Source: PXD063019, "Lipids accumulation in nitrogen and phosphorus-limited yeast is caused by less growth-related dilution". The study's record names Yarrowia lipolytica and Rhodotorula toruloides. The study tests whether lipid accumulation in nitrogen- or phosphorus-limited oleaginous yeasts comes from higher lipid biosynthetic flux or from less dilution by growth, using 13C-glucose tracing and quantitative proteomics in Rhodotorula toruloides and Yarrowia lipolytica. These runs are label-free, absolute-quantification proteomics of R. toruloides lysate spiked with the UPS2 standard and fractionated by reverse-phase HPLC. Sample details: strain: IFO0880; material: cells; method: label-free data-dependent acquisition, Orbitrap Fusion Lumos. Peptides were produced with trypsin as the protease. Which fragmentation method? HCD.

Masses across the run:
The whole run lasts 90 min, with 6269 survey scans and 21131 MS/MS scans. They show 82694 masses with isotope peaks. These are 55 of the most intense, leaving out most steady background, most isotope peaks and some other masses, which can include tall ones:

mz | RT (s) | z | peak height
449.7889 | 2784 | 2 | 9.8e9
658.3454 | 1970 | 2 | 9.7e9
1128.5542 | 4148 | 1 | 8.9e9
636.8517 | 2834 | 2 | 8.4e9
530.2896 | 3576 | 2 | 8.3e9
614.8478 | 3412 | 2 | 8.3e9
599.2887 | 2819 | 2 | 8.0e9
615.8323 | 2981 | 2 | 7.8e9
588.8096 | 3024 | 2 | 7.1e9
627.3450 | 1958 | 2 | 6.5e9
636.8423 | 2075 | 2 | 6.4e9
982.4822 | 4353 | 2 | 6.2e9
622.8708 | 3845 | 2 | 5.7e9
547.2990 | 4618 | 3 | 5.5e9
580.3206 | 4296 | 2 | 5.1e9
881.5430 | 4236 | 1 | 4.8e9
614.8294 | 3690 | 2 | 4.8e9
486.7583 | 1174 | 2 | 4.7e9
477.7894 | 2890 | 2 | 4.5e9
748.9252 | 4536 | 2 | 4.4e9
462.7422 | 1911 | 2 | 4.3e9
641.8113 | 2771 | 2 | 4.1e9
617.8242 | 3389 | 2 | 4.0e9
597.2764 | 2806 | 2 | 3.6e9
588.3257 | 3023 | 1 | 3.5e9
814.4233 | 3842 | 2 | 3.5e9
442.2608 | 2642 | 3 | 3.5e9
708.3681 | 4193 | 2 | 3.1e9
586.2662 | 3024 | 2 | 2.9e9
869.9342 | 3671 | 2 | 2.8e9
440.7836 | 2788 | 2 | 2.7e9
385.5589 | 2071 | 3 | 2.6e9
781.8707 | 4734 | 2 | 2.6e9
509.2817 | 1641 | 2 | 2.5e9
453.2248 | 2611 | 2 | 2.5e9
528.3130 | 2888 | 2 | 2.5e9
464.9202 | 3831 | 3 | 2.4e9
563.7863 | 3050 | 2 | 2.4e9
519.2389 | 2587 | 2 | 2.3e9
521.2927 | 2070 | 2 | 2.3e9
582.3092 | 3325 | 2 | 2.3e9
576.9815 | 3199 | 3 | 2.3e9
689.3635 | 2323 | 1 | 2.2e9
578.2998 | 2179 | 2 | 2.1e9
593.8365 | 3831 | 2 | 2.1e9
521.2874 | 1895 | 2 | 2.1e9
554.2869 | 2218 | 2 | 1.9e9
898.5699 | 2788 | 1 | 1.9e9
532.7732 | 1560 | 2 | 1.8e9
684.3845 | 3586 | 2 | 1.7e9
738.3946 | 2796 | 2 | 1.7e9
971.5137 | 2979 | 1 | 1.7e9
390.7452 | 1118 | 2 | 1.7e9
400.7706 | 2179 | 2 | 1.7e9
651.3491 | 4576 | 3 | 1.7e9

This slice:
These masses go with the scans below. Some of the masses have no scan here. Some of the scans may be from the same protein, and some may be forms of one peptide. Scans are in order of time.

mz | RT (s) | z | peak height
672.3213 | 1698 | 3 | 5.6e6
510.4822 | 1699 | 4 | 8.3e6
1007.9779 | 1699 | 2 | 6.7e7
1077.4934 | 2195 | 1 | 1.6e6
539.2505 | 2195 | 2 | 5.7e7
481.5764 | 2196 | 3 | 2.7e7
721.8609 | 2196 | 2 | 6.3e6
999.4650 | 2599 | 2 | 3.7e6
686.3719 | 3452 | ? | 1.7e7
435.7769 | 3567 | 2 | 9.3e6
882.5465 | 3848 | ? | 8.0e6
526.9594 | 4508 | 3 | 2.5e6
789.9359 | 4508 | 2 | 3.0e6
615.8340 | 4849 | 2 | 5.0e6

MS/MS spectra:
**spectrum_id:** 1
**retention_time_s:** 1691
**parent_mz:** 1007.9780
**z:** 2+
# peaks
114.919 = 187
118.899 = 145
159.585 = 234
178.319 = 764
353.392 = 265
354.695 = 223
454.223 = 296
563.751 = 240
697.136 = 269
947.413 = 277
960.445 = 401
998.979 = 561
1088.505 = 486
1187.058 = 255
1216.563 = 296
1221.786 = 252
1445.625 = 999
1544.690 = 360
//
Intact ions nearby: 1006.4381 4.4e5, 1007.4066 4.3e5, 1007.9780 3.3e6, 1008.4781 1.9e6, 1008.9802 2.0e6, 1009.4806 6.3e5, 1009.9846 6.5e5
What it could be:
- QIASAVGGDGAGAGGPQSGGASSR (0.60)
Source protein: BY PROTMAP: gi|472584386|gb|EMS21980.1| mRNA binding post-transcriptional regulator (Csx1) [Rhodosporidium toruloides NP11] gi|647395277|emb|CDR36570.1| RHTO0S02e03928g1_1 [Rhodosporidium toruloides] (FGENESH: predicted gene_8.385, A0A0K3CG20), if the peptide is right
Fragment matches: 454.223 is b(5)-NH3; 960.445 is y(11); 998.979 is prec-H2O^2; 1088.505 is y(13); 1216.563 is y(15); 1445.625 is y(18); 1544.690 is y(19)

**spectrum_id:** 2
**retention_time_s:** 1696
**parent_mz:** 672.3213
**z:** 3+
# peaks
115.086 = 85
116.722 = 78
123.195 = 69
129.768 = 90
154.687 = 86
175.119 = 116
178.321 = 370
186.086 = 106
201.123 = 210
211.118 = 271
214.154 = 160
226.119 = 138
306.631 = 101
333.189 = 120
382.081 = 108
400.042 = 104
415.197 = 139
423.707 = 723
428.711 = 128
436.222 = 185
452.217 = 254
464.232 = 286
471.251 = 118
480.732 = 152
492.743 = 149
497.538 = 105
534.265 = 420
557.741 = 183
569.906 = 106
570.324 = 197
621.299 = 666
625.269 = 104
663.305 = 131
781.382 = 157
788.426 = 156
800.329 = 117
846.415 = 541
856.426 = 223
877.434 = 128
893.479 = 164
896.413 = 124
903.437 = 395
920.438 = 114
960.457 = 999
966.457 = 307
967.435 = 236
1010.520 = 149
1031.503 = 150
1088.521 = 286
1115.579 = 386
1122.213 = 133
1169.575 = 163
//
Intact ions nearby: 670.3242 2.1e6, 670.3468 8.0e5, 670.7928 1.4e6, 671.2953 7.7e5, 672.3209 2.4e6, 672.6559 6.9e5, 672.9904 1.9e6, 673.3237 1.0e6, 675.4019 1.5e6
What it could be:
- QIASAVGGDGAGAGGPQSGGASSR (0.90)
Source protein: BY PROTMAP: gi|472584386|gb|EMS21980.1| mRNA binding post-transcriptional regulator (Csx1) [Rhodosporidium toruloides NP11] gi|647395277|emb|CDR36570.1| RHTO0S02e03928g1_1 [Rhodosporidium toruloides] (FGENESH: predicted gene_8.385, A0A0K3CG20)
Fragment matches: 175.119 is y(1); 214.154 is a(2); 226.119 is internal-PQ; 415.197 is y(9)-NH3^2; 423.707 is y(9)^2; 452.217 is y(10)^2; 471.251 is b(5); 480.732 is y(11)^2; 534.265 is y(6); 570.324 is b(6); 621.299 is y(7); 781.382 is b(9)-H2O; 846.415 is y(9); 856.426 is b(10); 903.437 is y(10); 960.457 is y(11); 966.457 is b(12)-H2O; 967.435 is b(12)-NH3; 1031.503 is y(12); 1088.521 is y(13); 1169.575 is b(15)

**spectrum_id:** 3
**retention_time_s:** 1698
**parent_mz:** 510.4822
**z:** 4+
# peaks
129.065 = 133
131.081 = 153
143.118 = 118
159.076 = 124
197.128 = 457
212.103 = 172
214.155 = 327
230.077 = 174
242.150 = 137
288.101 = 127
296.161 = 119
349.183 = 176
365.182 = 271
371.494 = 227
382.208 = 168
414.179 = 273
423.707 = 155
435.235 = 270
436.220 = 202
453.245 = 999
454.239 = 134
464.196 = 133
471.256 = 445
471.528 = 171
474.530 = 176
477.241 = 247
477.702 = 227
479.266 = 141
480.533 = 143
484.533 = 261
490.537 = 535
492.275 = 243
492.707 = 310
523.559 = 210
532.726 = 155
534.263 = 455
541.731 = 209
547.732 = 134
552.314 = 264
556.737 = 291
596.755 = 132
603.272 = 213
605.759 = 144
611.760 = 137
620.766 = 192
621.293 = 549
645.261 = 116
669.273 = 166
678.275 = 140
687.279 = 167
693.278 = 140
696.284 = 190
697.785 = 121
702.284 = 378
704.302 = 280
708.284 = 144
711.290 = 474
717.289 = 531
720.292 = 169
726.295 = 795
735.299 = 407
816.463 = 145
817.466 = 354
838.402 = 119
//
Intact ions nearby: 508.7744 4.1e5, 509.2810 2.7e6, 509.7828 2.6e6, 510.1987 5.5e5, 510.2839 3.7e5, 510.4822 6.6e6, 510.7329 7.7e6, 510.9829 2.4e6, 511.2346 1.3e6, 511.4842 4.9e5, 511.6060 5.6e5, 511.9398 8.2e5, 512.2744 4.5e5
What it could be: unidentified

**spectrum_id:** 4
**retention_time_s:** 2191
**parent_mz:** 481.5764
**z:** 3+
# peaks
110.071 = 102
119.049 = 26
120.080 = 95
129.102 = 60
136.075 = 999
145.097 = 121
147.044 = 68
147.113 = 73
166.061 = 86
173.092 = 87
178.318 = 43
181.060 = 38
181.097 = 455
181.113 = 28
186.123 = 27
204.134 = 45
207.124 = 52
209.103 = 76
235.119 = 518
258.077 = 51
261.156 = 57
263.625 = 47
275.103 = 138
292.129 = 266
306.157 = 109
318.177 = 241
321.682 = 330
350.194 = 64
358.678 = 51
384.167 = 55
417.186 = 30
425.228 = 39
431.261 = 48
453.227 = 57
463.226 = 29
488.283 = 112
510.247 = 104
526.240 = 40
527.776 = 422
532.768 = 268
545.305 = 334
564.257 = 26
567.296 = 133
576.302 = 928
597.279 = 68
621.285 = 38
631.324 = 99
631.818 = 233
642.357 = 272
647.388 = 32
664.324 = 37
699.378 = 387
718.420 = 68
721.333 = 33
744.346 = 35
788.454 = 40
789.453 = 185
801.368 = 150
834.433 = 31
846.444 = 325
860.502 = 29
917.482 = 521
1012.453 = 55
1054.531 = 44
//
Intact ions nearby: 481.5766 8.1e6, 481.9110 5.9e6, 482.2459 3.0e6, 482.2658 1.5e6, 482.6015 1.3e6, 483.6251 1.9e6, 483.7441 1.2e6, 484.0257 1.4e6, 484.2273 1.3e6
What it could be:
- YQPHAFGPGGIGGGK (0.99)
Source protein: BY PROTMAP: gi|472584386|gb|EMS21980.1| mRNA binding post-transcriptional regulator (Csx1) [Rhodosporidium toruloides NP11] gi|647395277|emb|CDR36570.1| RHTO0S02e03928g1_1 [Rhodosporidium toruloides] (FGENESH: predicted gene_8.385, A0A0K3CG20)
Fragment matches: 110.071 is H immonium; 120.080 is F immonium; 129.102 is y(1)-H2O; 136.075 is Y immonium; 147.113 is y(1); 186.123 is y(2)-H2O; 204.134 is y(2); 207.124 is internal-PH-CO; 209.103 is internal-HA; 235.119 is internal-PH; 261.156 is y(3); 263.625 is b(4)^2; 275.103 is b(2)-NH3; 292.129 is b(2); 306.157 is internal-PHA; 318.177 is y(4); 321.682 is y(8)^2; 350.194 is y(9)^2; 431.261 is y(5); 453.227 is internal-PHAF; 488.283 is y(6); 510.247 is internal-PHAFG; 526.240 is b(4); 527.776 is y(12)^2; 545.305 is y(7); 576.302 is y(13)^2; 597.279 is b(5); 631.818 is y(14)-NH3^2; 642.357 is y(8); 699.378 is y(9); 744.346 is b(6); 801.368 is b(7); 846.444 is y(10); 917.482 is y(11)

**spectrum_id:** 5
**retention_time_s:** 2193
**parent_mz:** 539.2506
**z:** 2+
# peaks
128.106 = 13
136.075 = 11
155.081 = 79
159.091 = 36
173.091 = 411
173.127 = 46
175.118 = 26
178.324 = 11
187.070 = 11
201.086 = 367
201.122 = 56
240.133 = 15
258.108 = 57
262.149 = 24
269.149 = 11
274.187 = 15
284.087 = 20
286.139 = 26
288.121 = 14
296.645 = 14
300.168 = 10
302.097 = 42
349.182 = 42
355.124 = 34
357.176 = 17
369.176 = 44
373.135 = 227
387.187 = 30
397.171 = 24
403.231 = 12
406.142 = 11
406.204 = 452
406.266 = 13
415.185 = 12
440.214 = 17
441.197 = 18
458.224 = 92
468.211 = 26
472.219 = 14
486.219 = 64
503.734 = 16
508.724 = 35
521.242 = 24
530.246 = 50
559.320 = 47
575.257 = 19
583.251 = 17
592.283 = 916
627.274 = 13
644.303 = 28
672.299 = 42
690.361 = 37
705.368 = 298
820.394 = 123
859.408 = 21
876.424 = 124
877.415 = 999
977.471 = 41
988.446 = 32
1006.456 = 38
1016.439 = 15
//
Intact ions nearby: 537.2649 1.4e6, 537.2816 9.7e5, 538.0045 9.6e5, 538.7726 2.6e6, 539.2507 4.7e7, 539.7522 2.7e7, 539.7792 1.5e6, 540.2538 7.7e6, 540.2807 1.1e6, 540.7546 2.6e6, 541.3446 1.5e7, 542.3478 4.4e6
What it could be:
- AEGDIWGSSR (0.99)
Source protein: BY PROTMAP: gi|472584386|gb|EMS21980.1| mRNA binding post-transcriptional regulator (Csx1) [Rhodosporidium toruloides NP11] gi|647395277|emb|CDR36570.1| RHTO0S02e03928g1_1 [Rhodosporidium toruloides] (FGENESH: predicted gene_8.385, A0A0K3CG20)
Fragment matches: 159.091 is W immonium; 173.091 is a(2); 175.118 is y(1); 187.070 is internal-EG; 201.086 is b(2); 258.108 is b(3); 262.149 is y(2); 284.087 is internal-EGD-H2O; 286.139 is internal-GDI; 296.645 is y(5)^2; 300.168 is internal-IW; 302.097 is internal-EGD; 349.182 is y(3); 355.124 is b(4)-H2O; 373.135 is b(4); 406.204 is y(4); 458.224 is a(5); 468.211 is b(5)-H2O; 472.219 is internal-GDIW; 486.219 is b(5); 503.734 is y(9)^2; 530.246 is prec-H2O^2; 575.257 is y(5)-NH3; 592.283 is y(5); 644.303 is a(6); 672.299 is b(6); 705.368 is y(6); 820.394 is y(7); 859.408 is y(8)-H2O; 877.415 is y(8); 988.446 is y(9)-H2O; 1006.456 is y(9)

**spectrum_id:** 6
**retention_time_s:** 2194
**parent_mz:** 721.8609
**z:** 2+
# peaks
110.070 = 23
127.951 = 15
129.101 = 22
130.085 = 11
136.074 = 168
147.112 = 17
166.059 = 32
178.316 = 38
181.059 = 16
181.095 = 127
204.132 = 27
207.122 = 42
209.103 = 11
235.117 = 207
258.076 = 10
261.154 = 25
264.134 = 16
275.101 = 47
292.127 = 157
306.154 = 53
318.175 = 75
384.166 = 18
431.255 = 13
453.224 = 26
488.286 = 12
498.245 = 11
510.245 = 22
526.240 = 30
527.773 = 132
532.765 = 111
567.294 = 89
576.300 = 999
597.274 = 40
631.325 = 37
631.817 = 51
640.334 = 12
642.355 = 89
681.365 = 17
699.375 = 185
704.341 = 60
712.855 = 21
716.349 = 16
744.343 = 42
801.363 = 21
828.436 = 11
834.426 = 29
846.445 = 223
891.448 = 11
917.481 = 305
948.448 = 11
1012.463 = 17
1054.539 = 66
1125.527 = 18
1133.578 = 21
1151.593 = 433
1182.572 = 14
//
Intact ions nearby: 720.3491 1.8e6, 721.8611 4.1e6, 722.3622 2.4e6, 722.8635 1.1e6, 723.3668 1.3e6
Same neutral mass as scan 4, in a different charge state and at about the same time. The peaks in common include scan 4's y(5), y(6), y(8), y(9), y(10), y(11), y(12)^2 and y(13)^2.
What it could be:
- YQPHAFGPGGIGGGK (0.99)
Source protein: BY PROTMAP: gi|472584386|gb|EMS21980.1| mRNA binding post-transcriptional regulator (Csx1) [Rhodosporidium toruloides NP11] gi|647395277|emb|CDR36570.1| RHTO0S02e03928g1_1 [Rhodosporidium toruloides] (FGENESH: predicted gene_8.385, A0A0K3CG20)
Fragment matches: 110.070 is H immonium; 129.101 is y(1)-H2O; 130.085 is y(1)-NH3; 136.074 is Y immonium; 147.112 is y(1); 204.132 is y(2); 207.122 is internal-PH-CO; 209.103 is internal-HA; 235.117 is internal-PH; 261.154 is y(3); 264.134 is a(2); 275.101 is b(2)-NH3; 292.127 is b(2); 306.154 is internal-PHA; 318.175 is y(4); 431.255 is y(5); 453.224 is internal-PHAF; 488.286 is y(6); 498.245 is a(4); 510.245 is internal-PHAFG; 526.240 is b(4); 527.773 is y(12)^2; 576.300 is y(13)^2; 597.274 is b(5); 631.817 is y(14)-NH3^2; 640.334 is y(14)^2; 642.355 is y(8); 699.375 is y(9); 712.855 is prec-H2O^2; 716.349 is a(6); 744.343 is b(6); 801.363 is b(7); 846.445 is y(10); 917.481 is y(11); 1012.463 is b(10); 1054.539 is y(12); 1151.593 is y(13); 1182.572 is b(12)

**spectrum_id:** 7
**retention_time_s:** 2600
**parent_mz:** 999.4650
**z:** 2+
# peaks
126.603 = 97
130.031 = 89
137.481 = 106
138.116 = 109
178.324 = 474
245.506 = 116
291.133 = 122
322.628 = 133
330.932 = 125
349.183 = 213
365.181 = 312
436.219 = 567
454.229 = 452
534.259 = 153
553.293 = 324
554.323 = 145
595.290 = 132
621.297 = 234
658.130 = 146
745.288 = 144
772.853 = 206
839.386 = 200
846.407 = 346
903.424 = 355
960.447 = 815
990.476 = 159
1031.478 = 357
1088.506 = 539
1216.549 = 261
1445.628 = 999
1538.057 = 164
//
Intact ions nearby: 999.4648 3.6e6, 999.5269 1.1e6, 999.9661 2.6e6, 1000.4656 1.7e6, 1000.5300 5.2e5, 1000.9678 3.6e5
Relative to scan 2, the neutral mass is about 17.03 Da lighter. The peaks in common include that scan's y(6), y(7), y(9), y(10), y(11) and y(13). Moved by the same mass: scan 2's b(5) to 454.229, b(6) to 553.293, b(10) to 839.386.
What it could be:
- [Gln->pyro-Glu]-QIASAVGGDGAGAGGPQSGGASSR (0.99)
Source protein: BY PROTMAP: gi|472584386|gb|EMS21980.1| mRNA binding post-transcriptional regulator (Csx1) [Rhodosporidium toruloides NP11] gi|647395277|emb|CDR36570.1| RHTO0S02e03928g1_1 [Rhodosporidium toruloides] (FGENESH: predicted gene_8.385, A0A0K3CG20)
Fragment matches: 349.183 is y(3); 365.181 is b(4)-H2O; 436.219 is b(5)-H2O; 454.229 is b(5); 534.259 is y(6); 553.293 is b(6); 621.297 is y(7); 772.853 is y(19)^2; 839.386 is b(10); 846.407 is y(9); 903.424 is y(10); 960.447 is y(11); 1031.478 is y(12); 1088.506 is y(13); 1216.549 is y(15); 1445.628 is y(18)

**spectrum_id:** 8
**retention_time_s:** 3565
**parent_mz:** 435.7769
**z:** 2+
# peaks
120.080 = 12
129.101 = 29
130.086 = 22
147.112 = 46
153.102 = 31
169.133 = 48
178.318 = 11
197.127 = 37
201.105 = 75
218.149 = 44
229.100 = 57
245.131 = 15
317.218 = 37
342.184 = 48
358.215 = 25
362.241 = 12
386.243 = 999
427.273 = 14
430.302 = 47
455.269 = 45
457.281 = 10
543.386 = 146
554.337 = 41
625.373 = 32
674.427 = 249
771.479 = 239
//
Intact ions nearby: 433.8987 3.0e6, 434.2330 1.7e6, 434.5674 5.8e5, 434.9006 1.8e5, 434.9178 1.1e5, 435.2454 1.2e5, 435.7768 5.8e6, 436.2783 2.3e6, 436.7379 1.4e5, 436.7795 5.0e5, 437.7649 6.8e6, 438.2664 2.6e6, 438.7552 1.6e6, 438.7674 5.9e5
What it could be:
- VPMLLVAK (0.99)
Source protein: chitin synthase (AAT19DRAFT_15828, A0A2T0A4Z1)
Fragment matches: 129.101 is y(1)-H2O; 130.086 is y(1)-NH3; 147.112 is y(1); 169.133 is a(2); 197.127 is b(2); 201.105 is internal-PM-CO; 218.149 is y(2); 229.100 is internal-PM; 245.131 is internal-ML; 317.218 is y(3); 342.184 is internal-PML; 358.215 is internal-MLL; 386.243 is y(7)^2; 430.302 is y(4); 455.269 is internal-PMLL; 457.281 is internal-MLLV; 543.386 is y(5); 554.337 is b(5); 625.373 is internal-PMLLVA; 674.427 is y(6); 771.479 is y(7)

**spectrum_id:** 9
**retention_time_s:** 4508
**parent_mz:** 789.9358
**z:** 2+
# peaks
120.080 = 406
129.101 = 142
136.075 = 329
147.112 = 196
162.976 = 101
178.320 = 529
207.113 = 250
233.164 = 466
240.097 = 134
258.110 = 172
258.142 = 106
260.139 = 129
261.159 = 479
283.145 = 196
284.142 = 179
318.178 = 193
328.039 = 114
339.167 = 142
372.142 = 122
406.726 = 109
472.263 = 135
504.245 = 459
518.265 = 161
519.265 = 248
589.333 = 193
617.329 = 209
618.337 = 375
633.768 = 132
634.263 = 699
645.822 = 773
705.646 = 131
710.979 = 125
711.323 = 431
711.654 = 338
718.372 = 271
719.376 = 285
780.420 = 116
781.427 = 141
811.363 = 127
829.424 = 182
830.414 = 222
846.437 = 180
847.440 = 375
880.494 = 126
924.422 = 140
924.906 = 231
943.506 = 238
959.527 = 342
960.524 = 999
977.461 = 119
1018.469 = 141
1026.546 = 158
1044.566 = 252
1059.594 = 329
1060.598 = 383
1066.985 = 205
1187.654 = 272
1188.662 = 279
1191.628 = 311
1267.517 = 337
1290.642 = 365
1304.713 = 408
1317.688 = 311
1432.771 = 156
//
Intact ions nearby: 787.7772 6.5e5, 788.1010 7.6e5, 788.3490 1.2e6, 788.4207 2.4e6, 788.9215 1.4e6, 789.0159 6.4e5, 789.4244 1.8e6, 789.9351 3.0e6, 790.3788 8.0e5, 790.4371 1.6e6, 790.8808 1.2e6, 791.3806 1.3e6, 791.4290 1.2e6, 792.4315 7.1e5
What it could be:
- RDSQIVLMTFLQK (0.95)
Source protein: chitin synthase (AAT19DRAFT_15828, A0A2T0A4Z1)
Fragment matches: 120.080 is F immonium; 129.101 is y(1)-H2O; 147.112 is y(1); 258.142 is y(2)-NH3; 472.263 is b(8)^2; 781.427 is prec-NH3^2; 880.494 is y(7); 943.506 is b(8); 1026.546 is b(9)-H2O; 1044.566 is b(9); 1191.628 is b(10); 1304.713 is b(11); 1432.771 is b(12)
Probably co-isolated: LFEQVIQTIGEGNK [z=2] - 261.159 is y(2); 318.178 is y(3); 504.245 is y(5); 518.265 is b(4); 617.329 is y(6); 846.437 is y(8); 959.527 is b(8)

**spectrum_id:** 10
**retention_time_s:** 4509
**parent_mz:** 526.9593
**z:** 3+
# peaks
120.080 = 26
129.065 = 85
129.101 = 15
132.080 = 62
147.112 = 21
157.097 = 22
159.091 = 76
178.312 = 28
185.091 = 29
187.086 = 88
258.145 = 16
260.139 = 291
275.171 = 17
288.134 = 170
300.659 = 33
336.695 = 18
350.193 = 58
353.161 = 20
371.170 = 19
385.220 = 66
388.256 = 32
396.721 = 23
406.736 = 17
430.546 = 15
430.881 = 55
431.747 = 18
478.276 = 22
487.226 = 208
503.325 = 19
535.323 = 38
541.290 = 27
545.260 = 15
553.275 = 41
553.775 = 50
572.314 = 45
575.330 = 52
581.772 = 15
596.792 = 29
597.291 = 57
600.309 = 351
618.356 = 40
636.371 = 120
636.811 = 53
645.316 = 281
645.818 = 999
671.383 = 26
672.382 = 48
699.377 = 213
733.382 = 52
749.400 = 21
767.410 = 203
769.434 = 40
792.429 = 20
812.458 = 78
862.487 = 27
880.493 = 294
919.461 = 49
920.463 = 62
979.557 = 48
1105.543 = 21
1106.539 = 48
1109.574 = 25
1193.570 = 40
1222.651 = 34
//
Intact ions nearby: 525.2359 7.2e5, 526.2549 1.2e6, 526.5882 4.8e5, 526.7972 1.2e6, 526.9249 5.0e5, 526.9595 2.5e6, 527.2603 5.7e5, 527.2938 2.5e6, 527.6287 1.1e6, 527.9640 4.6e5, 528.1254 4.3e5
What it could be:
- RDSQIVLMTFLQK (0.99)
Source protein: chitin synthase (AAT19DRAFT_15828, A0A2T0A4Z1)
Fragment matches: 120.080 is F immonium; 129.101 is y(1)-H2O; 147.112 is y(1); 258.145 is y(2)-NH3; 275.171 is y(2); 300.659 is b(5)^2; 350.193 is b(6)^2; 388.256 is y(3); 406.736 is b(7)^2; 431.747 is y(7)-H2O^2; 487.226 is b(4); 535.323 is y(4); 572.314 is a(5); 600.309 is b(5); 618.356 is y(5)-H2O; 636.371 is y(5); 671.383 is a(6); 699.377 is b(6); 749.400 is y(6)-H2O; 767.410 is y(6); 812.458 is b(7); 862.487 is y(7)-H2O; 880.493 is y(7); 979.557 is y(8)

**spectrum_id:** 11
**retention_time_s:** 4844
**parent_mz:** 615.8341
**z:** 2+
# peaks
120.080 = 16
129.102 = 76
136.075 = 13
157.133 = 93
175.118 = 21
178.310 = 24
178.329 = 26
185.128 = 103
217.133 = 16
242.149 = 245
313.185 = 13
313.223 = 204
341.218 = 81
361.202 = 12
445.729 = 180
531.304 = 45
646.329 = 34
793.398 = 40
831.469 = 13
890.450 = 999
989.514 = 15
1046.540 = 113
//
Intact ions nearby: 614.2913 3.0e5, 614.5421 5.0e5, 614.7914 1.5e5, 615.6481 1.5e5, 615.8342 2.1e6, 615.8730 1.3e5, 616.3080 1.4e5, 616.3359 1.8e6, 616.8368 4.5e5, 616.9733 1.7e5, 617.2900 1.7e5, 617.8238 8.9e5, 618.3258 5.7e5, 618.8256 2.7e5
What it could be:
- ALGVPFDAVWR (0.99)
Source protein: BY PROTMAP: gi|472584386|gb|EMS21980.1| mRNA binding post-transcriptional regulator (Csx1) [Rhodosporidium toruloides NP11] gi|647395277|emb|CDR36570.1| RHTO0S02e03928g1_1 [Rhodosporidium toruloides] (FGENESH: predicted gene_8.385, A0A0K3CG20)
Fragment matches: 120.080 is F immonium; 157.133 is a(2); 175.118 is y(1); 185.128 is b(2); 242.149 is b(3); 313.223 is a(4); 341.218 is b(4); 361.202 is y(2); 445.729 is y(7)^2; 531.304 is y(4); 646.329 is y(5); 793.398 is y(6); 890.450 is y(7); 989.514 is y(8); 1046.540 is y(9)

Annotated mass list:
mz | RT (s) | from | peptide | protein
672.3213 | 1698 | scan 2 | QIASAVGGDGAGAGGPQSGGASSR | BY PROTMAP: gi|472584386|gb|EMS21980.1| mRNA binding post-transcriptional regulator (Csx1) [Rhodosporidium toruloides NP11] gi|647395277|emb|CDR36570.1| RHTO0S02e03928g1_1 [Rhodosporidium toruloides] (A0A0K3CG20)
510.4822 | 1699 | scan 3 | unassigned | -
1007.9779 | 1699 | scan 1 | QIASAVGGDGAGAGGPQSGGASSR (uncertain) | BY PROTMAP: gi|472584386|gb|EMS21980.1| mRNA binding post-transcriptional regulator (Csx1) [Rhodosporidium toruloides NP11] gi|647395277|emb|CDR36570.1| RHTO0S02e03928g1_1 [Rhodosporidium toruloides] (A0A0K3CG20), if the peptide is right
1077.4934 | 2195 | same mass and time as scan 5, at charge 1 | AEGDIWGSSR | BY PROTMAP: gi|472584386|gb|EMS21980.1| mRNA binding post-transcriptional regulator (Csx1) [Rhodosporidium toruloides NP11] gi|647395277|emb|CDR36570.1| RHTO0S02e03928g1_1 [Rhodosporidium toruloides] (A0A0K3CG20)
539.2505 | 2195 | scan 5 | AEGDIWGSSR | BY PROTMAP: gi|472584386|gb|EMS21980.1| mRNA binding post-transcriptional regulator (Csx1) [Rhodosporidium toruloides NP11] gi|647395277|emb|CDR36570.1| RHTO0S02e03928g1_1 [Rhodosporidium toruloides] (A0A0K3CG20)
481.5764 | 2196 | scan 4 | YQPHAFGPGGIGGGK | BY PROTMAP: gi|472584386|gb|EMS21980.1| mRNA binding post-transcriptional regulator (Csx1) [Rhodosporidium toruloides NP11] gi|647395277|emb|CDR36570.1| RHTO0S02e03928g1_1 [Rhodosporidium toruloides] (A0A0K3CG20)
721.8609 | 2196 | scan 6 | YQPHAFGPGGIGGGK | BY PROTMAP: gi|472584386|gb|EMS21980.1| mRNA binding post-transcriptional regulator (Csx1) [Rhodosporidium toruloides NP11] gi|647395277|emb|CDR36570.1| RHTO0S02e03928g1_1 [Rhodosporidium toruloides] (A0A0K3CG20)
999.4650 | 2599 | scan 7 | [Gln->pyro-Glu]-QIASAVGGDGAGAGGPQSGGASSR | BY PROTMAP: gi|472584386|gb|EMS21980.1| mRNA binding post-transcriptional regulator (Csx1) [Rhodosporidium toruloides NP11] gi|647395277|emb|CDR36570.1| RHTO0S02e03928g1_1 [Rhodosporidium toruloides] (A0A0K3CG20)
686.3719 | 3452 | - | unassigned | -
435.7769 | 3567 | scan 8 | VPMLLVAK | chitin synthase (A0A2T0A4Z1)
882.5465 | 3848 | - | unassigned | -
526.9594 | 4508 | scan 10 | RDSQIVLMTFLQK | chitin synthase (A0A2T0A4Z1)
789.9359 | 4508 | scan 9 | RDSQIVLMTFLQK | chitin synthase (A0A2T0A4Z1)
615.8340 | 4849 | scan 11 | ALGVPFDAVWR | BY PROTMAP: gi|472584386|gb|EMS21980.1| mRNA binding post-transcriptional regulator (Csx1) [Rhodosporidium toruloides NP11] gi|647395277|emb|CDR36570.1| RHTO0S02e03928g1_1 [Rhodosporidium toruloides] (A0A0K3CG20)

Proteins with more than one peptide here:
- Scans 2, 4, 5, 6, 7 and 11: 4 peptides of BY PROTMAP: gi|472584386|gb|EMS21980.1| mRNA binding post-transcriptional regulator (Csx1) [Rhodosporidium toruloides NP11] gi|647395277|emb|CDR36570.1| RHTO0S02e03928g1_1 [Rhodosporidium toruloides] (FGENESH: predicted gene_8.385, A0A0K3CG20). These scans cover residues 115-124, 731-741, 753-776 and 965-979 of its 1074 residues. Scan 1 may belong here too.
- Scans 8, 9 and 10: 2 peptides of chitin synthase (AAT19DRAFT_15828, A0A2T0A4Z1). These scans cover residues 875-882 and 900-912 of its 1536 residues.